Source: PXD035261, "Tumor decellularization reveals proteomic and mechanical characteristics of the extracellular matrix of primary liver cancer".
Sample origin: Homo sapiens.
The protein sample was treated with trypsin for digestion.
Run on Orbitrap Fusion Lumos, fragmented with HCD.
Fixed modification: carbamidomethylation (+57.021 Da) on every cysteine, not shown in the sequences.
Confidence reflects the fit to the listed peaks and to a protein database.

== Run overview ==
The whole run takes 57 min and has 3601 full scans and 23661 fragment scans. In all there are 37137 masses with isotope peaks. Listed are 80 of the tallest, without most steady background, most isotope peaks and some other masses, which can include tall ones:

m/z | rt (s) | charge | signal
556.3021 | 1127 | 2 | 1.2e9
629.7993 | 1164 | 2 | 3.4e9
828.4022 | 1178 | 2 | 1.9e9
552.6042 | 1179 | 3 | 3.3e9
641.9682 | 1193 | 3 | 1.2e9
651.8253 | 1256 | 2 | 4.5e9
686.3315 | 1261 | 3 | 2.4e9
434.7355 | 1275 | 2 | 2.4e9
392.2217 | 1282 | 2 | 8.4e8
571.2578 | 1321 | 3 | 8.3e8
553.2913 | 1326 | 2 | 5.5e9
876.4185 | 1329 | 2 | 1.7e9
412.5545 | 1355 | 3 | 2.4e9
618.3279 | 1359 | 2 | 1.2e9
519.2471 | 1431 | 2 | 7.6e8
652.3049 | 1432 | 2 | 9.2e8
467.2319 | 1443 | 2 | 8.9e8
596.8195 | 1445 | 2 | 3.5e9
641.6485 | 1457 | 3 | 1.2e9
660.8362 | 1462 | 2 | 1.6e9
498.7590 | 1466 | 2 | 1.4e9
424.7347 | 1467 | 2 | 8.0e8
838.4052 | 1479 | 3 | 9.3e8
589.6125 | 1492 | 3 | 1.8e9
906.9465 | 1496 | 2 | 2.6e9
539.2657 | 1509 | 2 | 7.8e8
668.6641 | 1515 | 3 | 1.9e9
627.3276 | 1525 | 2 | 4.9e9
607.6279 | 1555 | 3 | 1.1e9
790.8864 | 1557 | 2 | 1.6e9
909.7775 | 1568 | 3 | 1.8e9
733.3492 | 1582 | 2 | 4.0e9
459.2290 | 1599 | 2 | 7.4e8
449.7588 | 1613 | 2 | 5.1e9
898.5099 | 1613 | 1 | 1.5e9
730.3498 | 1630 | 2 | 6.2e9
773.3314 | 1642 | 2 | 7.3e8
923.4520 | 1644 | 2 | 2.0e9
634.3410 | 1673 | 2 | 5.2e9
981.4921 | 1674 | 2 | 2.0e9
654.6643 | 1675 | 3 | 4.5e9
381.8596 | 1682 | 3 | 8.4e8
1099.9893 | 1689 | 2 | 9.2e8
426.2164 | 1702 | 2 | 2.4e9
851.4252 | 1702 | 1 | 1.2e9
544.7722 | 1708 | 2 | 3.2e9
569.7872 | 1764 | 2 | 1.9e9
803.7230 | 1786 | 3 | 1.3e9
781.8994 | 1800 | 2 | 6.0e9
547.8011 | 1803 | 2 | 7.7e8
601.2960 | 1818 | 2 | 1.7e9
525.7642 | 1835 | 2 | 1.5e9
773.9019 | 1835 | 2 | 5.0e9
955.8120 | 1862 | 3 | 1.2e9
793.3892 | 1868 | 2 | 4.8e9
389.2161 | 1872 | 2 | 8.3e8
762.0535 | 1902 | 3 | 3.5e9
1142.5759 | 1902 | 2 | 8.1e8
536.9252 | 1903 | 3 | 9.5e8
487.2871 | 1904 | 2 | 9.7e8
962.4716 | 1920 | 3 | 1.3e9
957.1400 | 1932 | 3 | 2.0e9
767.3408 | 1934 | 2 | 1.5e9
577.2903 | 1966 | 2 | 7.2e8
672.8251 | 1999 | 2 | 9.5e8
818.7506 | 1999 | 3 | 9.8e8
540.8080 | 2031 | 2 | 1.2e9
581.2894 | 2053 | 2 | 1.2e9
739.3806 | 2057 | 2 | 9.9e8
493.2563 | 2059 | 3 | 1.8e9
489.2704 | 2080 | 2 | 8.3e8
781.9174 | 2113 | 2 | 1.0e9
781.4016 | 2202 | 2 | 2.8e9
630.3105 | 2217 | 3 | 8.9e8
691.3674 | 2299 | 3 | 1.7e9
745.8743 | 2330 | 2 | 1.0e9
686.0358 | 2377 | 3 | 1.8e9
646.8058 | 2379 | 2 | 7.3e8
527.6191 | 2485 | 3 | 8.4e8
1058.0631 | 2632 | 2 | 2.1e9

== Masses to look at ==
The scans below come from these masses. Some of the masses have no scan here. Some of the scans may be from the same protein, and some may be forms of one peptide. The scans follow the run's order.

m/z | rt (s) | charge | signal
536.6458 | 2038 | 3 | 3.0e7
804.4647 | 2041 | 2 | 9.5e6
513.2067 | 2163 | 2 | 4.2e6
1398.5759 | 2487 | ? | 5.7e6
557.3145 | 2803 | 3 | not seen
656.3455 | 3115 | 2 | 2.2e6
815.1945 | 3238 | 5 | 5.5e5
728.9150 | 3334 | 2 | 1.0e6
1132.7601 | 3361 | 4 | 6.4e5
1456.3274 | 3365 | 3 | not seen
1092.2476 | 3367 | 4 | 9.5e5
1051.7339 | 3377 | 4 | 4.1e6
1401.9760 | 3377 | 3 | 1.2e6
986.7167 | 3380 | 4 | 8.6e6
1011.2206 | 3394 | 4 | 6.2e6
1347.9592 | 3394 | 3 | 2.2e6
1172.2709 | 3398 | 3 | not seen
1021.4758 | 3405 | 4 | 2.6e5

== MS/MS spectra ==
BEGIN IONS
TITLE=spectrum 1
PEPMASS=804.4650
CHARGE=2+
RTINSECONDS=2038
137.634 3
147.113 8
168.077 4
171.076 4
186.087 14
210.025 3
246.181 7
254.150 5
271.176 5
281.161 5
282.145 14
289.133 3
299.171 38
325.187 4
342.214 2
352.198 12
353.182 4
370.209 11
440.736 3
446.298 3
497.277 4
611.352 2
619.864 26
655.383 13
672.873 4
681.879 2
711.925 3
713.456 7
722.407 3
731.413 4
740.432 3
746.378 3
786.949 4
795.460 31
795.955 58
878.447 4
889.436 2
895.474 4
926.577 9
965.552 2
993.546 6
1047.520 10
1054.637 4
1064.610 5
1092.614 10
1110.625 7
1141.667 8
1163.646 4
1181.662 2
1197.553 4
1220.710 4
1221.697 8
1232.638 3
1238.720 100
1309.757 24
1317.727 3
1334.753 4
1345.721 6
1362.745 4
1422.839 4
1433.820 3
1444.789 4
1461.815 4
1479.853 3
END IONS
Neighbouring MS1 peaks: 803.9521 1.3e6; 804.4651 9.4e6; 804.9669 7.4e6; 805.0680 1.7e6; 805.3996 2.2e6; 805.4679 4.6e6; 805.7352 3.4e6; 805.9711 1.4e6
Peptide call: QGLAPSQGRPGLSLVK 0.99
From: Collagen alpha-1(VI) chain (COL6A1, P12109)
Identified fragments: 147.11 is y1+, 168.08 is b2-H2O+, 186.09 is b2+, 246.18 is y2+, 271.18 is a3+, 281.16 is b3-H2O+, 282.15 is b3-NH3+, 299.17 is b3+, 342.21 is a4+, 352.20 is b4-H2O+, 353.18 is b4-NH3+, 370.21 is b4+, 446.30 is y4+, 611.35 is y12-NH3++, 619.86 is y12++, 655.38 is y13++, 672.87 is b14-H2O++, 681.88 is b14++, 711.93 is y14++, 713.46 is y7+, 722.41 is b15-H2O++, 731.41 is b15++, 740.43 is y15++, 795.46 is parent-H2O++, 795.96 is parent-NH3++, 878.45 is b9-NH3+, 895.47 is b9+, 926.58 is y9+, 1054.64 is y10+, 1141.67 is y11+, 1220.71 is y12-H2O+, 1221.70 is y12-NH3+, 1232.64 is b13-NH3+, 1238.72 is y12+, 1309.76 is y13+, 1334.75 is a14+, 1345.72 is b14-NH3+, 1362.75 is b14+, 1422.84 is y14+, 1433.82 is a15+, 1444.79 is b15-NH3+, 1461.82 is b15+, 1479.85 is y15+

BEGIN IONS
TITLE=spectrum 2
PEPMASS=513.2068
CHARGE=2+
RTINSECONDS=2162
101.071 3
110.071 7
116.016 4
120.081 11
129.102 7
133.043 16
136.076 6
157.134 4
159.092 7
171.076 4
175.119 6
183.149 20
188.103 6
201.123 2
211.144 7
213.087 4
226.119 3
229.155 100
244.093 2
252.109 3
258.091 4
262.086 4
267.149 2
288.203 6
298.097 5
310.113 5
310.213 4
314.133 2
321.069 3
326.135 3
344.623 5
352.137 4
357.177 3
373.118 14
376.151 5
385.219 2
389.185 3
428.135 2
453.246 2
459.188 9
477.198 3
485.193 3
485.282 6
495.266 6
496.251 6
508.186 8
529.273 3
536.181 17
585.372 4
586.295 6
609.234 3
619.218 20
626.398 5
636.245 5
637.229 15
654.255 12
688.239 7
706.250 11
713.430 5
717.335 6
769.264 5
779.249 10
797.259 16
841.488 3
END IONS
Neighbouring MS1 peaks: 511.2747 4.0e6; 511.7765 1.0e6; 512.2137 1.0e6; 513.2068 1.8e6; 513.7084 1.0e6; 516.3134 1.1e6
Peptide call: CPDYTCPI 0.95
From: Collagen alpha-1(VI) chain (COL6A1, P12109)
Identified fragments: 133.04 is a1+, 136.08 is imm Y, 211.14 is y2-H2O+, 213.09 is int. PD, 229.16 is y2+, 258.09 is b2+, 262.09 is int. TC, 373.12 is b3+, 376.15 is int. PDY, 389.19 is y3+, 477.20 is int. PDYT, 508.19 is a4+, 536.18 is b4+, 609.23 is a5+, 619.22 is b5-H2O+, 637.23 is b5+, 769.26 is a6+, 779.25 is b6-H2O+, 797.26 is b6+

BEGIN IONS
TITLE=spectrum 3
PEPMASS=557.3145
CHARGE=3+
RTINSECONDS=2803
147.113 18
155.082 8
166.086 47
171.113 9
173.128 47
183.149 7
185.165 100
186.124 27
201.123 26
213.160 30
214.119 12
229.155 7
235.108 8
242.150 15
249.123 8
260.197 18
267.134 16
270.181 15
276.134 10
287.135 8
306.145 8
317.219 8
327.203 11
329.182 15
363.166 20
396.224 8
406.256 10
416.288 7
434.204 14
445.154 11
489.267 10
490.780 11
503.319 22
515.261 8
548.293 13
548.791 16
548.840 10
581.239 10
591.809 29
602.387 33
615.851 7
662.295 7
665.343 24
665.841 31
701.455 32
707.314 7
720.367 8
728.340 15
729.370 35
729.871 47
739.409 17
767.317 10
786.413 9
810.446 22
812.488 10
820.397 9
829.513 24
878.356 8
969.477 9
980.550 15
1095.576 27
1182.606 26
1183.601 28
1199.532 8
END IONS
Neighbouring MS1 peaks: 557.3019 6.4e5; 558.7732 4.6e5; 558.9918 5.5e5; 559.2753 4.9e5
Peptide call: NVLCSPGIQVVSVGIK 0.99
From: Collagen alpha-1(VI) chain (COL6A1, P12109)
Identified fragments: 147.11 is y1+, 186.12 is a2+, 214.12 is b2+, 260.20 is y2+, 270.18 is int. VGI, 317.22 is y3+, 327.20 is b3+, 396.22 is int. PGIQ, 406.26 is y8-H2O++, 416.29 is y4+, 503.32 is y5+, 548.84 is y11++, 602.39 is y6+, 701.46 is y7+, 728.34 is b7+, 812.49 is y8-NH3+, 829.51 is y8+, 969.48 is b9+

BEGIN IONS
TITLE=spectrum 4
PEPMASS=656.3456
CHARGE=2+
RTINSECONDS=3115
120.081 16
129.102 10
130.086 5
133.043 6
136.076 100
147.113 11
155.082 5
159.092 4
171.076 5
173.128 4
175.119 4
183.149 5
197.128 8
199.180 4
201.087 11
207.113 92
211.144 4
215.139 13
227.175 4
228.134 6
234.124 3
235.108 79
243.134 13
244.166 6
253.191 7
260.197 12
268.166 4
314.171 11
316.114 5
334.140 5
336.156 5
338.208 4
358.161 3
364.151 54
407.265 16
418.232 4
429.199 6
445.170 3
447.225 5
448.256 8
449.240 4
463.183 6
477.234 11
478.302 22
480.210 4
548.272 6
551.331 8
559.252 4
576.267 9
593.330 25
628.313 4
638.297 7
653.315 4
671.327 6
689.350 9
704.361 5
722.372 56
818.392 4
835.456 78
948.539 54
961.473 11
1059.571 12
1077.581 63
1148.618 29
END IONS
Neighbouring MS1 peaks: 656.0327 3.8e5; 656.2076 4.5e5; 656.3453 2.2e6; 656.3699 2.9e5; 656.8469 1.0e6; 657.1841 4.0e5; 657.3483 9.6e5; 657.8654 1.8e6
Peptide call: YAELLEDAFLK 0.99
From: Collagen alpha-1(VI) chain (COL6A1, P12109)
Identified fragments: 120.08 is imm F, 129.10 is y1-H2O+, 130.09 is y1-NH3+, 136.08 is imm Y, 147.11 is y1+, 199.18 is int. LL-CO, 201.09 is int. AE, 207.11 is a2+, 215.14 is int. EL-CO, 227.18 is int. LL, 235.11 is b2+, 243.13 is int. EL, 260.20 is y2+, 314.17 is int. AEL, 316.11 is int. EDA, 334.14 is int. DAF, 336.16 is a3+, 358.16 is int. LED, 364.15 is b3+, 407.27 is y3+, 418.23 is y7++, 429.20 is int. LEDA, 447.23 is int. DAFL, 449.24 is a4+, 463.18 is int. EDAF, 477.23 is b4+, 478.30 is y4+, 593.33 is y5+, 704.36 is y6-H2O+, 722.37 is y6+, 835.46 is y7+, 948.54 is y8+, 1059.57 is y9-H2O+, 1077.58 is y9+, 1148.62 is y10+

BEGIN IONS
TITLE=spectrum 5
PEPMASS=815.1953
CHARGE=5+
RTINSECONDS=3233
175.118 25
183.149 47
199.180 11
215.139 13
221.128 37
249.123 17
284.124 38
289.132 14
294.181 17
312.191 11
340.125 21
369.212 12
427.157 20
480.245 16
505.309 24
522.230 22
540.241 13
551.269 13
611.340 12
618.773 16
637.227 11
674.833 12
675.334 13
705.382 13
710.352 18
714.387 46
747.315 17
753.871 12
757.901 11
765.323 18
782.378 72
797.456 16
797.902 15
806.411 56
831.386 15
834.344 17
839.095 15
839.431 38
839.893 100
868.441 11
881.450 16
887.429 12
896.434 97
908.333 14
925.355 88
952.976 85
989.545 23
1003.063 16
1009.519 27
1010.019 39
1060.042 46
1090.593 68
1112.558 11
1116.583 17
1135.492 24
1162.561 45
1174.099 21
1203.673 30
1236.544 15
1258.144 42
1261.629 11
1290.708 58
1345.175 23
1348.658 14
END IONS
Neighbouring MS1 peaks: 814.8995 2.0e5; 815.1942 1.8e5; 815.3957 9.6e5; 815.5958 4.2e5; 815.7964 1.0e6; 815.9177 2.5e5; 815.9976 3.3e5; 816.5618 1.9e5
Peptide call: KCPDYTCPITFSSPADITILLDGSASVGSHNFDTTKR 0.99
From: Collagen alpha-1(VI) chain (COL6A1, P12109)
Identified fragments: 175.12 is y1+, 215.14 is int. IT, 221.13 is int. TF-CO, 249.12 is int. TF, 284.12 is int. PAD, 289.13 is b2+, 294.18 is int. PIT-H2O, 312.19 is int. PIT, 505.31 is y4+, 611.34 is int. PADITI, 618.77 is b10++, 637.23 is int. PDYTC, 674.83 is y12++, 675.33 is y12++ 13C, 710.35 is y13++, 747.32 is b6-H2O+, 753.87 is y14++, 765.32 is b6+, 782.38 is y15++, 831.39 is y16-NH3++, 839.10 is y24+++, 839.43 is y24+++ 13C, 839.89 is y16++, 881.45 is y7+, 887.43 is y17-H2O++, 896.43 is y17++, 908.33 is b7-NH3+, 925.36 is b7+, 952.98 is y18++, 1009.52 is y19++, 1010.02 is y19++ 13C, 1060.04 is y20++, 1116.58 is y21++, 1135.49 is b9+, 1162.56 is y10+, 1174.10 is y22++, 1236.54 is b10+, 1258.14 is y24++, 1261.63 is y11+, 1345.18 is y26++, 1348.66 is y12+
Probably mixed in: DSHSLTTNIMEILR (2+, m/z 815.42): 340.13 is b3+, 427.16 is b4+, 540.24 is b5+, 989.55 is y8+, 1090.59 is y9+, 1203.67 is y10+, 1290.71 is y11+

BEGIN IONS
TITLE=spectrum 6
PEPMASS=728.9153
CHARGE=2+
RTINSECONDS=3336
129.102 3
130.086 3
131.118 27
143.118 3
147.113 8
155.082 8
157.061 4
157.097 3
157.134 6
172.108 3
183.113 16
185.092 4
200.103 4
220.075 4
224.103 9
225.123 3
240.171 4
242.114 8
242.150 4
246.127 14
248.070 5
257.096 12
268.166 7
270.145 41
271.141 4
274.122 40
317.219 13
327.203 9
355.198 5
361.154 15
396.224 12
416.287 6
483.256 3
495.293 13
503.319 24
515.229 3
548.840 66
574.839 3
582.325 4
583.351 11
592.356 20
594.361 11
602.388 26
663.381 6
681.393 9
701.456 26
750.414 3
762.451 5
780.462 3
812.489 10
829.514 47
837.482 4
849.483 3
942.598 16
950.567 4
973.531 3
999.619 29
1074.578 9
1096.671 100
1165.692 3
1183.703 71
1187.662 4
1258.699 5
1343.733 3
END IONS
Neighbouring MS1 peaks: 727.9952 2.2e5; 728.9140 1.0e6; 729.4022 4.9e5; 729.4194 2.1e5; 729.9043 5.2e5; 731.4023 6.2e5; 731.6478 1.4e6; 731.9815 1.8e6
Against scan 3, the neutral mass is about 213.11 Da lighter. The peaks in common include that scan's y1+, y3+, y4+, y5+, y6+, y7+, y8+ and y11++. Shifted by that mass: that scan's b7+ to 515.23 (b5+ here).
Peptide call: LCSPGIQVVSVGIK 0.99
From: Collagen alpha-1(VI) chain (COL6A1, P12109)
Identified fragments: 129.10 is y1-H2O+, 130.09 is y1-NH3+, 147.11 is y1+, 155.08 is int. PG, 157.10 is int. VG, 185.09 is int. SP, 220.08 is int. CS-CO, 224.10 is int. SPG-H2O, 242.11 is int. SPG, 242.15 is int. IQ, 246.13 is a2+, 248.07 is int. CS, 268.17 is int. PGI, 274.12 is b2+, 317.22 is y3+, 327.20 is int. QVV, 355.20 is int. SPGI, 361.15 is b3+, 396.22 is int. PGIQ, 416.29 is y4+, 495.29 is int. PGIQV, 503.32 is y5+, 515.23 is b5+, 548.84 is y11++, 583.35 is y12-H2O++, 592.36 is y12++, 594.36 is int. PGIQVV, 602.39 is y6+, 701.46 is y7+, 812.49 is y8-NH3+, 829.51 is y8+, 942.60 is y9+, 999.62 is y10+, 1096.67 is y11+, 1165.69 is y12-H2O+, 1183.70 is y12+, 1343.73 is y13+

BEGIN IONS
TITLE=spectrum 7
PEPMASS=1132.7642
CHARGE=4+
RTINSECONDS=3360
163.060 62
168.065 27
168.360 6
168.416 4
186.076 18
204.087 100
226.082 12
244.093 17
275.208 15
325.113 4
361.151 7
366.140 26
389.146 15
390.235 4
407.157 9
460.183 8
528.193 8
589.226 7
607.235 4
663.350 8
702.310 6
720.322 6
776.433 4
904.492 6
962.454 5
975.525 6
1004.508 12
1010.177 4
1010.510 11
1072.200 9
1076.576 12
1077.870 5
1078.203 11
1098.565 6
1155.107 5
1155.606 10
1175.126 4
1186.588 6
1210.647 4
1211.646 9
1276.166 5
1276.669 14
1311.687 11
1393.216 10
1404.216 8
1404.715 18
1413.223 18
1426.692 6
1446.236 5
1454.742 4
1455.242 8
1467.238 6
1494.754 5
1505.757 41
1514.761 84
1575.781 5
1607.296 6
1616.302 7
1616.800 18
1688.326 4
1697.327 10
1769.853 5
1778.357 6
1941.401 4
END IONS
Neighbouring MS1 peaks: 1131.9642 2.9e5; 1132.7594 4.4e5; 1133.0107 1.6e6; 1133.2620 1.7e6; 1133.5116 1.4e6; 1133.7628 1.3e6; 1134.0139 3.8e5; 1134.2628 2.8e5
Peptide call: ENYAELLEDAFLKN[Glycan:HexNAc2Hex8]VTAQICIDKK 0.90
From: Collagen alpha-1(VI) chain (COL6A1, P12109)
Identified fragments: 168.07 is HexNAc-2H2O, 186.08 is HexNAc-H2O, 204.09 is HexNAc, 226.08 is b2-H2O+, 244.09 is b2+, 275.21 is y2+, 366.14 is HexHexNAc, 389.15 is b3-H2O+, 390.24 is y3+, 407.16 is b3+, 460.18 is b4-H2O+, 528.19 is Hex2HexNAc, 589.23 is b5-H2O+, 607.24 is b5+, 663.35 is y5+, 702.31 is b6-H2O+, 720.32 is b6+, 776.43 is y6+, 904.49 is y7+, 962.45 is b8+, 975.53 is y8+, 1010.18 is Y1+++, 1010.51 is Y1+++ 13C, 1076.58 is y9+, 1077.87 is Y2+++, 1078.20 is Y2+++ 13C, 1413.22 is Y0++, 1514.76 is Y1++, 1616.30 is Y2++, 1616.80 is Y2++ 13C, 1697.33 is Y3++, 1778.36 is Y4++

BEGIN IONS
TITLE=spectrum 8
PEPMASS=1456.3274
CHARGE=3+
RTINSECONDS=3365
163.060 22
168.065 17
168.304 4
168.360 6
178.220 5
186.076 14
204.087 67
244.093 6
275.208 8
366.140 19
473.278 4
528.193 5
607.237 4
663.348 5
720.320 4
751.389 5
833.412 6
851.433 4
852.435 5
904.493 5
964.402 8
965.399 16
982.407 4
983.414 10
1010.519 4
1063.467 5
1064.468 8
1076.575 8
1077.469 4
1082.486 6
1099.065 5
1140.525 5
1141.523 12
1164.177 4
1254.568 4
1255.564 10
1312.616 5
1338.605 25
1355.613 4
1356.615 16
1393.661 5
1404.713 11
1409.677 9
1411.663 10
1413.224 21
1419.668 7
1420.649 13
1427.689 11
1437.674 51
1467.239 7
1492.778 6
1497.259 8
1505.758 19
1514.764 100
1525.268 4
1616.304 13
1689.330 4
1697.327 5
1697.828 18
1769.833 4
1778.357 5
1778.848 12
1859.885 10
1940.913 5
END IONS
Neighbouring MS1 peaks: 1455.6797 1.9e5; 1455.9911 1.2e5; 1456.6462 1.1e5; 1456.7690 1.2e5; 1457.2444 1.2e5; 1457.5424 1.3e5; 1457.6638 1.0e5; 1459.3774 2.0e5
Peptide call: ENYAELLEDAFLKN[Glycan:HexNAc2Hex7]VTAQICIDKK picked at isotope +1 0.90
From: Collagen alpha-1(VI) chain (COL6A1, P12109)
Identified fragments: 168.07 is HexNAc-2H2O, 186.08 is HexNAc-H2O, 204.09 is HexNAc, 244.09 is b2+, 275.21 is y2+, 366.14 is HexHexNAc, 528.19 is Hex2HexNAc, 607.24 is b5+, 663.35 is y5+, 720.32 is b6+, 833.41 is b7+, 904.49 is y7+, 1076.58 is y9+, 1077.47 is b9+, 1413.22 is Y0++, 1514.76 is Y1++, 1616.30 is Y2++, 1697.33 is Y3++, 1697.83 is Y3++ 13C, 1778.36 is Y4++, 1778.85 is Y4++ 13C

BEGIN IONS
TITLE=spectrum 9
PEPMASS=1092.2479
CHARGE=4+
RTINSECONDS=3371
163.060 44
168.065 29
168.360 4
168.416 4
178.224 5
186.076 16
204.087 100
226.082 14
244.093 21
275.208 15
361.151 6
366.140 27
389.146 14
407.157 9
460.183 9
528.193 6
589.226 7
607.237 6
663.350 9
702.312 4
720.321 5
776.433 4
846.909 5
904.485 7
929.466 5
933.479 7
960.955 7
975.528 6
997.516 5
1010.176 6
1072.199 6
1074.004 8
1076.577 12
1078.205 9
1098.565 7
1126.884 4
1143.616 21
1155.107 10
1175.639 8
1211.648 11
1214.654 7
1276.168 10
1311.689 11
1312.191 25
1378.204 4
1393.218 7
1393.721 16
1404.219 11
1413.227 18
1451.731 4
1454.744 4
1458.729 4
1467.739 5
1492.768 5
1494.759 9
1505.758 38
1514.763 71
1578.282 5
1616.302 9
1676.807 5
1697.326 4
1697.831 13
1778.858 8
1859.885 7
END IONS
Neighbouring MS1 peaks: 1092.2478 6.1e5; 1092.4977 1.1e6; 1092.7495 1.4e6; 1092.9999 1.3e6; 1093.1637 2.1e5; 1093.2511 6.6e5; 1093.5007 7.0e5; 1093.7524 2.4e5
Peptide call: ENYAELLEDAFLKN[Glycan:HexNAc2Hex7]VTAQICIDKK 0.90
From: Collagen alpha-1(VI) chain (COL6A1, P12109)
Identified fragments: 168.07 is HexNAc-2H2O, 186.08 is HexNAc-H2O, 204.09 is HexNAc, 226.08 is b2-H2O+, 244.09 is b2+, 275.21 is y2+, 366.14 is HexHexNAc, 389.15 is b3-H2O+, 407.16 is b3+, 460.18 is b4-H2O+, 528.19 is Hex2HexNAc, 589.23 is b5-H2O+, 607.24 is b5+, 663.35 is y5+, 702.31 is b6-H2O+, 720.32 is b6+, 776.43 is y6+, 904.49 is y7+, 975.53 is y8+, 1010.18 is Y1+++, 1076.58 is y9+, 1175.64 is y10+, 1413.23 is Y0++, 1514.76 is Y1++, 1616.30 is Y2++, 1697.33 is Y3++, 1697.83 is Y3++ 13C

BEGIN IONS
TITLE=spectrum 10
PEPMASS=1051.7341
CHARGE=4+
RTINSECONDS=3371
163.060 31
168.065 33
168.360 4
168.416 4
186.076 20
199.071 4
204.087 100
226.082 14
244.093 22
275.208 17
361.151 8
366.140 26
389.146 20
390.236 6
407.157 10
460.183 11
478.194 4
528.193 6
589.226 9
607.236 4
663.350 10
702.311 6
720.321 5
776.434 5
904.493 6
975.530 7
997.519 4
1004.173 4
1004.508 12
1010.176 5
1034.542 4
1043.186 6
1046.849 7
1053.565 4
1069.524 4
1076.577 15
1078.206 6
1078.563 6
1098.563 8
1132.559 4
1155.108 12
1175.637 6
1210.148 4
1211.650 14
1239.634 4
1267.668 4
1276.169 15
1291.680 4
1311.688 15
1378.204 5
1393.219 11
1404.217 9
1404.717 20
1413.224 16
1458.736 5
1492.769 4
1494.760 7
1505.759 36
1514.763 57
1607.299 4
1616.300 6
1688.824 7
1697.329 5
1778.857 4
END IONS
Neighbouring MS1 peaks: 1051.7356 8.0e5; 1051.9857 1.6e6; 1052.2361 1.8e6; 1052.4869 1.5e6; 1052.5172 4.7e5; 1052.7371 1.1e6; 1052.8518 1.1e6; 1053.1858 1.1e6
Peptide call: ENYAELLEDAFLKN[Glycan:HexNAc2Hex6]VTAQICIDKK 0.90
From: Collagen alpha-1(VI) chain (COL6A1, P12109)
Identified fragments: 168.07 is HexNAc-2H2O, 186.08 is HexNAc-H2O, 204.09 is HexNAc, 226.08 is b2-H2O+, 244.09 is b2+, 275.21 is y2+, 366.14 is HexHexNAc, 389.15 is b3-H2O+, 390.24 is y3+, 407.16 is b3+, 460.18 is b4-H2O+, 478.19 is b4+, 528.19 is Hex2HexNAc, 589.23 is b5-H2O+, 607.24 is b5+, 663.35 is y5+, 702.31 is b6-H2O+, 720.32 is b6+, 776.43 is y6+, 904.49 is y7+, 975.53 is y8+, 1010.18 is Y1+++, 1053.57 is y18++, 1076.58 is y9+, 1175.64 is y10+, 1210.15 is y21++, 1291.68 is y22++, 1413.22 is Y0++, 1514.76 is Y1++, 1616.30 is Y2++, 1697.33 is Y3++

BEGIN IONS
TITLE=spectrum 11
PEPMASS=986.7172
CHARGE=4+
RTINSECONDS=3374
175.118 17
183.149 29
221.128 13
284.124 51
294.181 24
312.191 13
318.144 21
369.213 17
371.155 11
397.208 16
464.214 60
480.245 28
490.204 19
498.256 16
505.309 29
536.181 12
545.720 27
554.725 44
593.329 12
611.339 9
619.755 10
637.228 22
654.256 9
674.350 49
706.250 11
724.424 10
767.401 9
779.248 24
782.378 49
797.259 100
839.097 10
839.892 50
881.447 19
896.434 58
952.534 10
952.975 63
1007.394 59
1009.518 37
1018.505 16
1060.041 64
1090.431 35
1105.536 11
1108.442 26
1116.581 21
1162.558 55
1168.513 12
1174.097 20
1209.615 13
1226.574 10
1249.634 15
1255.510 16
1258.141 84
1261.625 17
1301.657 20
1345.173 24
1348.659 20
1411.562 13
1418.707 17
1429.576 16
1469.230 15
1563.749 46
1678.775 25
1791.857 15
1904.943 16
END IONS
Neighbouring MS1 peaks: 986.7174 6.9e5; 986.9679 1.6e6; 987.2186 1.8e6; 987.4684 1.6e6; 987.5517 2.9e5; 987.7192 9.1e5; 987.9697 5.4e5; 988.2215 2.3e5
Compared with scan 5, this peptide measures about 128.10 Da lighter. Shared peaks include scan 5's y18++, y19++, y20++, y21++, y22++, y24++, y24+++ and y26++. Shifted by that mass: that scan's b6+ to 637.23 (b5+ here), b7+ to 797.26 (b6+ here), b9+ to 1007.39 (b8+ here), b10+ to 1108.44 (b9+ here).
Peptide call: CPDYTCPITFSSPADITILLDGSASVGSHNFDTTKR 0.70; or PCDYTCPITFSSPADITILLDGSASVGSHNFDTTKR 0.30
These differ by one swap of neighbours.
From: Collagen alpha-1(VI) chain (COL6A1, P12109), if the peptide is right
Identified fragments under the best match: 175.12 is y1+, 284.12 is int. PAD, 294.18 is int. PIT-H2O, 312.19 is int. PIT, 371.16 is int. SPAD, 397.21 is int. PADI, 498.26 is int. PADIT, 505.31 is y4+, 536.18 is b4+, 611.34 is int. PADITI, 637.23 is b5+, 767.40 is y6+, 779.25 is b6-H2O+, 782.38 is y15++, 797.26 is b6+, 839.10 is y24+++, 839.89 is y16++, 881.45 is y7+, 896.43 is y17++, 952.98 is y18++, 1007.39 is b8+, 1009.52 is y19++, 1018.51 is y8+, 1060.04 is y20++, 1090.43 is b9-H2O+, 1105.54 is y9+, 1108.44 is b9+, 1116.58 is y21++, 1162.56 is y10+, 1174.10 is y22++, 1209.62 is y23++, 1249.63 is y24-NH3++, 1255.51 is b10+, 1258.14 is y24++, 1261.63 is y11+, 1301.66 is y25++, 1345.17 is y26++, 1348.66 is y12+, 1411.56 is b12-H2O+, 1418.71 is y27++, 1429.58 is b12+, 1469.23 is y28++, 1563.75 is y15+, 1678.78 is y16+, 1791.86 is y17+, 1904.94 is y18+

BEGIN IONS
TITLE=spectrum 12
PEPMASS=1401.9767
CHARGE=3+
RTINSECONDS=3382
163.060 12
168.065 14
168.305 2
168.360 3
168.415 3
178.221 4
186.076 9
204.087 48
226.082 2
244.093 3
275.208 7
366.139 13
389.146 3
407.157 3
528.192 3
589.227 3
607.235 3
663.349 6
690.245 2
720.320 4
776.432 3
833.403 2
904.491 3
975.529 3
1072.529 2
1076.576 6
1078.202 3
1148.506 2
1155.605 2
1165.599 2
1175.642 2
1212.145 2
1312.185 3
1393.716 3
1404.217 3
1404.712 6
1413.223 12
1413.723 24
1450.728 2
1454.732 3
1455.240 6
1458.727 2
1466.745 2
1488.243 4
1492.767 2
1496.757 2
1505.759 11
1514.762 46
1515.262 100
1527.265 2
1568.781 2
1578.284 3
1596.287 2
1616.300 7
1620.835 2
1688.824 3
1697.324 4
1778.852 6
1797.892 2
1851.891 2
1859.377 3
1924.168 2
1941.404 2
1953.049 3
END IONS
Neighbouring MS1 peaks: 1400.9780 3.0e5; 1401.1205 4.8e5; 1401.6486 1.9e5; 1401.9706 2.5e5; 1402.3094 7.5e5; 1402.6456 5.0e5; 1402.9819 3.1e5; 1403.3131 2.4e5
Peptide call: ENYAELLEDAFLKN[Glycan:HexNAc2Hex6]VTAQICIDKK 0.90
From: Collagen alpha-1(VI) chain (COL6A1, P12109)
Identified fragments: 168.07 is HexNAc-2H2O, 186.08 is HexNAc-H2O, 204.09 is HexNAc, 226.08 is b2-H2O+, 244.09 is b2+, 275.21 is y2+, 366.14 is HexHexNAc, 389.15 is b3-H2O+, 407.16 is b3+, 528.19 is Hex2HexNAc, 589.23 is b5-H2O+, 607.24 is b5+, 663.35 is y5+, 720.32 is b6+, 776.43 is y6+, 833.40 is b7+, 904.49 is y7+, 975.53 is y8+, 1076.58 is y9+, 1148.51 is b10+, 1175.64 is y10+, 1413.22 is Y0++, 1413.72 is Y0++ 13C, 1514.76 is Y1++, 1515.26 is Y1++ 13C, 1616.30 is Y2++, 1697.32 is Y3++, 1859.38 is Y5++

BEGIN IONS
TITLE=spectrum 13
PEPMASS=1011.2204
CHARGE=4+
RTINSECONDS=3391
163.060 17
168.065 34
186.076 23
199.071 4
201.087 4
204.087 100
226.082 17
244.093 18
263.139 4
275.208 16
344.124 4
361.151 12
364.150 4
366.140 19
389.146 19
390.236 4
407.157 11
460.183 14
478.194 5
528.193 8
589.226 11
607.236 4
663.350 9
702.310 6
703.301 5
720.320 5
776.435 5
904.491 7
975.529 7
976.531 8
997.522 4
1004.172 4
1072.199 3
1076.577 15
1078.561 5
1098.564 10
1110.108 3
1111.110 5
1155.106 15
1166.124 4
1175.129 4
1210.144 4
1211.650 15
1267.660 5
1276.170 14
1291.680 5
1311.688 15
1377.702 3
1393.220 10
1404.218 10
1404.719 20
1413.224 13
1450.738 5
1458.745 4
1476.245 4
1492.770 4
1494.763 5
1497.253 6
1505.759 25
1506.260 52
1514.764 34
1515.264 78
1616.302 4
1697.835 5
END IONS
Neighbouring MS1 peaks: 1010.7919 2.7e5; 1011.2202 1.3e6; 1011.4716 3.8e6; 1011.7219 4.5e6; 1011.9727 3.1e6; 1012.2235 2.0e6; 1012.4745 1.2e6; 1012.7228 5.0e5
Peptide call: ENYAELLEDAFLKN[Glycan:HexNAc2Hex5]VTAQICIDKK 0.90
From: Collagen alpha-1(VI) chain (COL6A1, P12109)
Identified fragments: 168.07 is HexNAc-2H2O, 186.08 is HexNAc-H2O, 201.09 is int. AE, 204.09 is HexNAc, 226.08 is b2-H2O+, 244.09 is b2+, 275.21 is y2+, 364.15 is int. YAE, 366.14 is HexHexNAc, 389.15 is b3-H2O+, 390.24 is y3+, 407.16 is b3+, 460.18 is b4-H2O+, 478.19 is b4+, 528.19 is Hex2HexNAc, 589.23 is b5-H2O+, 607.24 is b5+, 663.35 is y5+, 702.31 is b6-H2O+, 703.30 is b6-NH3+, 720.32 is b6+, 776.44 is y6+, 904.49 is y7+, 975.53 is y8+, 976.53 is y8+ 13C, 1076.58 is y9+, 1110.11 is y19++, 1166.12 is y20-NH3++, 1210.14 is y21++, 1291.68 is y22++, 1413.22 is Y0++, 1514.76 is Y1++, 1515.26 is Y1++ 13C, 1616.30 is Y2++

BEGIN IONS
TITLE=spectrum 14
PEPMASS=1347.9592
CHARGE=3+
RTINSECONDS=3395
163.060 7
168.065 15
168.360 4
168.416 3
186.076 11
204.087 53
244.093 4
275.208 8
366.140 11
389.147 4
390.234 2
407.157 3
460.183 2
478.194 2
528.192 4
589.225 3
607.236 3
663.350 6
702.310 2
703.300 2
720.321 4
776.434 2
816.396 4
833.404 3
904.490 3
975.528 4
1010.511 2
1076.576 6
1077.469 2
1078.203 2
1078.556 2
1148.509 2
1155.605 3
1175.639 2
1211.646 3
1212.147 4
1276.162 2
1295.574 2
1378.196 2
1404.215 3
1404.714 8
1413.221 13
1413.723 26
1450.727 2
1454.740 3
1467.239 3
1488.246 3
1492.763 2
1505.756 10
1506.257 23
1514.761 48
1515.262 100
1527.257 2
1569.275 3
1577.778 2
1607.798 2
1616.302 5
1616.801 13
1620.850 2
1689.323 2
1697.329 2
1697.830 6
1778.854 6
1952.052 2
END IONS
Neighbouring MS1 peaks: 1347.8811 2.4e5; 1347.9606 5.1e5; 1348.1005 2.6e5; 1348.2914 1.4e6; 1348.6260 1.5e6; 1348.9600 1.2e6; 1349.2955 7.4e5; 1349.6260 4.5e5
Peptide call: ENYAELLEDAFLKN[Glycan:HexNAc2Hex5]VTAQICIDKK 0.90
From: Collagen alpha-1(VI) chain (COL6A1, P12109)
Identified fragments: 168.07 is HexNAc-2H2O, 186.08 is HexNAc-H2O, 204.09 is HexNAc, 244.09 is b2+, 275.21 is y2+, 366.14 is HexHexNAc, 389.15 is b3-H2O+, 390.23 is y3+, 407.16 is b3+, 460.18 is b4-H2O+, 478.19 is b4+, 528.19 is Hex2HexNAc, 589.23 is b5-H2O+, 607.24 is b5+, 663.35 is y5+, 702.31 is b6-H2O+, 703.30 is b6-NH3+, 720.32 is b6+, 776.43 is y6+, 833.40 is b7+, 904.49 is y7+, 975.53 is y8+, 1076.58 is y9+, 1077.47 is b9+, 1148.51 is b10+, 1175.64 is y10+, 1295.57 is b11+, 1413.22 is Y0++, 1413.72 is Y0++ 13C, 1514.76 is Y1++, 1515.26 is Y1++ 13C, 1616.30 is Y2++, 1616.80 is Y2++ 13C, 1697.33 is Y3++, 1697.83 is Y3++ 13C

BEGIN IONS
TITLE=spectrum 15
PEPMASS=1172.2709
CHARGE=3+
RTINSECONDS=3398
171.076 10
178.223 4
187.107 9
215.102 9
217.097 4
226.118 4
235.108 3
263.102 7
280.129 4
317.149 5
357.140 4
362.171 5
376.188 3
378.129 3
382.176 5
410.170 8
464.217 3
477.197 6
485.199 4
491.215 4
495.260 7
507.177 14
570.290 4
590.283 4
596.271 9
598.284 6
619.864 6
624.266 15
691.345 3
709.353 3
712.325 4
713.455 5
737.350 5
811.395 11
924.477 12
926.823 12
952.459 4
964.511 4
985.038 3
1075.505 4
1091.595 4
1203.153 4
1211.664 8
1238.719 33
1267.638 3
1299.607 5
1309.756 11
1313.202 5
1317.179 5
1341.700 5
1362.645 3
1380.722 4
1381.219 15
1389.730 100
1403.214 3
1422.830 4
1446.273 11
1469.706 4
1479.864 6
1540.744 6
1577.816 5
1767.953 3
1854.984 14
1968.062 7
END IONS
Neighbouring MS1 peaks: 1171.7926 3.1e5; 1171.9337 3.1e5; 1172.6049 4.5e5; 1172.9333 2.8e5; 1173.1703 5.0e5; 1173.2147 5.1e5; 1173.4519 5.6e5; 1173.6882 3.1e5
Compared with scan 1, this peptide measures about 1906.88 Da heavier. Shared peaks include scan 1's y7+, y12+, y12++, y13+, y14+ and y15+.
Peptide call: DVFDFIPGSDQLNVISCQGLAPSQGRPGLSLVK 0.90
From: Collagen alpha-1(VI) chain (COL6A1, P12109)
Identified fragments: 187.11 is a2+, 215.10 is b2+, 235.11 is int. FD-CO, 263.10 is int. FD, 357.14 is int. PGSD, 362.17 is b3+, 376.19 is int. DFI, 410.17 is int. FDF, 477.20 is b4+, 485.20 is int. PGSDQ, 596.27 is a5+, 598.28 is int. PGSDQL, 619.86 is y12++, 624.27 is b5+, 709.35 is a6+, 713.46 is y7+, 737.35 is b6+, 1203.15 is y23-NH3++, 1211.66 is y23++, 1238.72 is y12+, 1309.76 is y13+, 1380.72 is y27-H2O++, 1381.22 is y27-NH3++, 1389.73 is y27++, 1422.83 is y14+, 1446.27 is y28++, 1469.71 is b28-H2O++, 1479.86 is y15+, 1767.95 is y17+, 1854.98 is y18+, 1968.06 is y19+

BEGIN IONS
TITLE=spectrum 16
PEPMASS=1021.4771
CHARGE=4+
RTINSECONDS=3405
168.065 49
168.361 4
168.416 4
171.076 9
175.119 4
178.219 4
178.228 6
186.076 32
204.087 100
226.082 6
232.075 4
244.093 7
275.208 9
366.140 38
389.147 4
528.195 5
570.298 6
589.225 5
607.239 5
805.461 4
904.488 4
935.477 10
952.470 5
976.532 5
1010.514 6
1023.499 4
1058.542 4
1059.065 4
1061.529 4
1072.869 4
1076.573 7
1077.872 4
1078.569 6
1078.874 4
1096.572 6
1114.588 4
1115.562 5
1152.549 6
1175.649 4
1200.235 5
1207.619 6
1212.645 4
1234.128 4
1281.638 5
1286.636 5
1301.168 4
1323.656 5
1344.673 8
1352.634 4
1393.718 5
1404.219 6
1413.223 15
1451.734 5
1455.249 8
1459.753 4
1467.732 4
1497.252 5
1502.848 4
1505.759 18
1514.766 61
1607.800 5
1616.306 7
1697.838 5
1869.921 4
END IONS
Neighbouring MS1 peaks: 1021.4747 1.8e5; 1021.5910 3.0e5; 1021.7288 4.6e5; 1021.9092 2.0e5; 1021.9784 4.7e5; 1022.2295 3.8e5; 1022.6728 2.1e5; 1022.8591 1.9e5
Peptide call: ENYAELLEDAFLKN[Glycan:HexNAc3Hex4]VTAQICIDKK 0.90
From: Collagen alpha-1(VI) chain (COL6A1, P12109)
Identified fragments: 168.07 is HexNAc-2H2O, 186.08 is HexNAc-H2O, 204.09 is HexNAc, 226.08 is b2-H2O+, 244.09 is b2+, 275.21 is y2+, 366.14 is HexHexNAc, 389.15 is b3-H2O+, 528.20 is Hex2HexNAc, 589.23 is b5-H2O+, 607.24 is b5+, 904.49 is y7+, 952.47 is b17-H2O++, 1076.57 is y9+, 1077.87 is Y2+++, 1175.65 is y10+, 1413.22 is Y0++, 1514.77 is Y1++, 1616.31 is Y2++

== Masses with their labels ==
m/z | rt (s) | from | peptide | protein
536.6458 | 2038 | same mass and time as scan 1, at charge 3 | QGLAPSQGRPGLSLVK | COL6A1
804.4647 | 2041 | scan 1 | QGLAPSQGRPGLSLVK | COL6A1
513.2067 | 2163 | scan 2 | CPDYTCPI | COL6A1
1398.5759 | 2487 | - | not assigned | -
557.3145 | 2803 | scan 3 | NVLCSPGIQVVSVGIK | COL6A1
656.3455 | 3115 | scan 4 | YAELLEDAFLK | COL6A1
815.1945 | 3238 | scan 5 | KCPDYTCPITFSSPADITILLDGSASVGSHNFDTTKR | COL6A1
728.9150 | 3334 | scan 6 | LCSPGIQVVSVGIK | COL6A1
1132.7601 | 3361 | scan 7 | ENYAELLEDAFLKN[Glycan:HexNAc2Hex8]VTAQICIDKK | COL6A1
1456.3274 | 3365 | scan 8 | ENYAELLEDAFLKN[Glycan:HexNAc2Hex7]VTAQICIDKK picked at isotope +1 | COL6A1
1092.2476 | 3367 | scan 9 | ENYAELLEDAFLKN[Glycan:HexNAc2Hex7]VTAQICIDKK | COL6A1
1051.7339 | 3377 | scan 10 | ENYAELLEDAFLKN[Glycan:HexNAc2Hex6]VTAQICIDKK | COL6A1
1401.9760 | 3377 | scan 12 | ENYAELLEDAFLKN[Glycan:HexNAc2Hex6]VTAQICIDKK | COL6A1
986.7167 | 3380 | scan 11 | CPDYTCPITFSSPADITILLDGSASVGSHNFDTTKR (uncertain) | COL6A1, if the peptide is right
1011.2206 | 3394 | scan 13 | ENYAELLEDAFLKN[Glycan:HexNAc2Hex5]VTAQICIDKK | COL6A1
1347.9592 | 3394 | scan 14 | ENYAELLEDAFLKN[Glycan:HexNAc2Hex5]VTAQICIDKK | COL6A1
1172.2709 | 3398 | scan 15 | DVFDFIPGSDQLNVISCQGLAPSQGRPGLSLVK | COL6A1
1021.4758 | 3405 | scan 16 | ENYAELLEDAFLKN[Glycan:HexNAc3Hex4]VTAQICIDKK | COL6A1

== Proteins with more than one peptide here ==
- Scans 1, 2, 3, 4, 5, 6, 7, 8, 9, 10, 12, 13, 14, 15 and 16: 8 peptides of Collagen alpha-1(VI) chain (COL6A1, P12109). These scans cover residues 742-850 of its 1028 residues. Scan 11 may belong here too.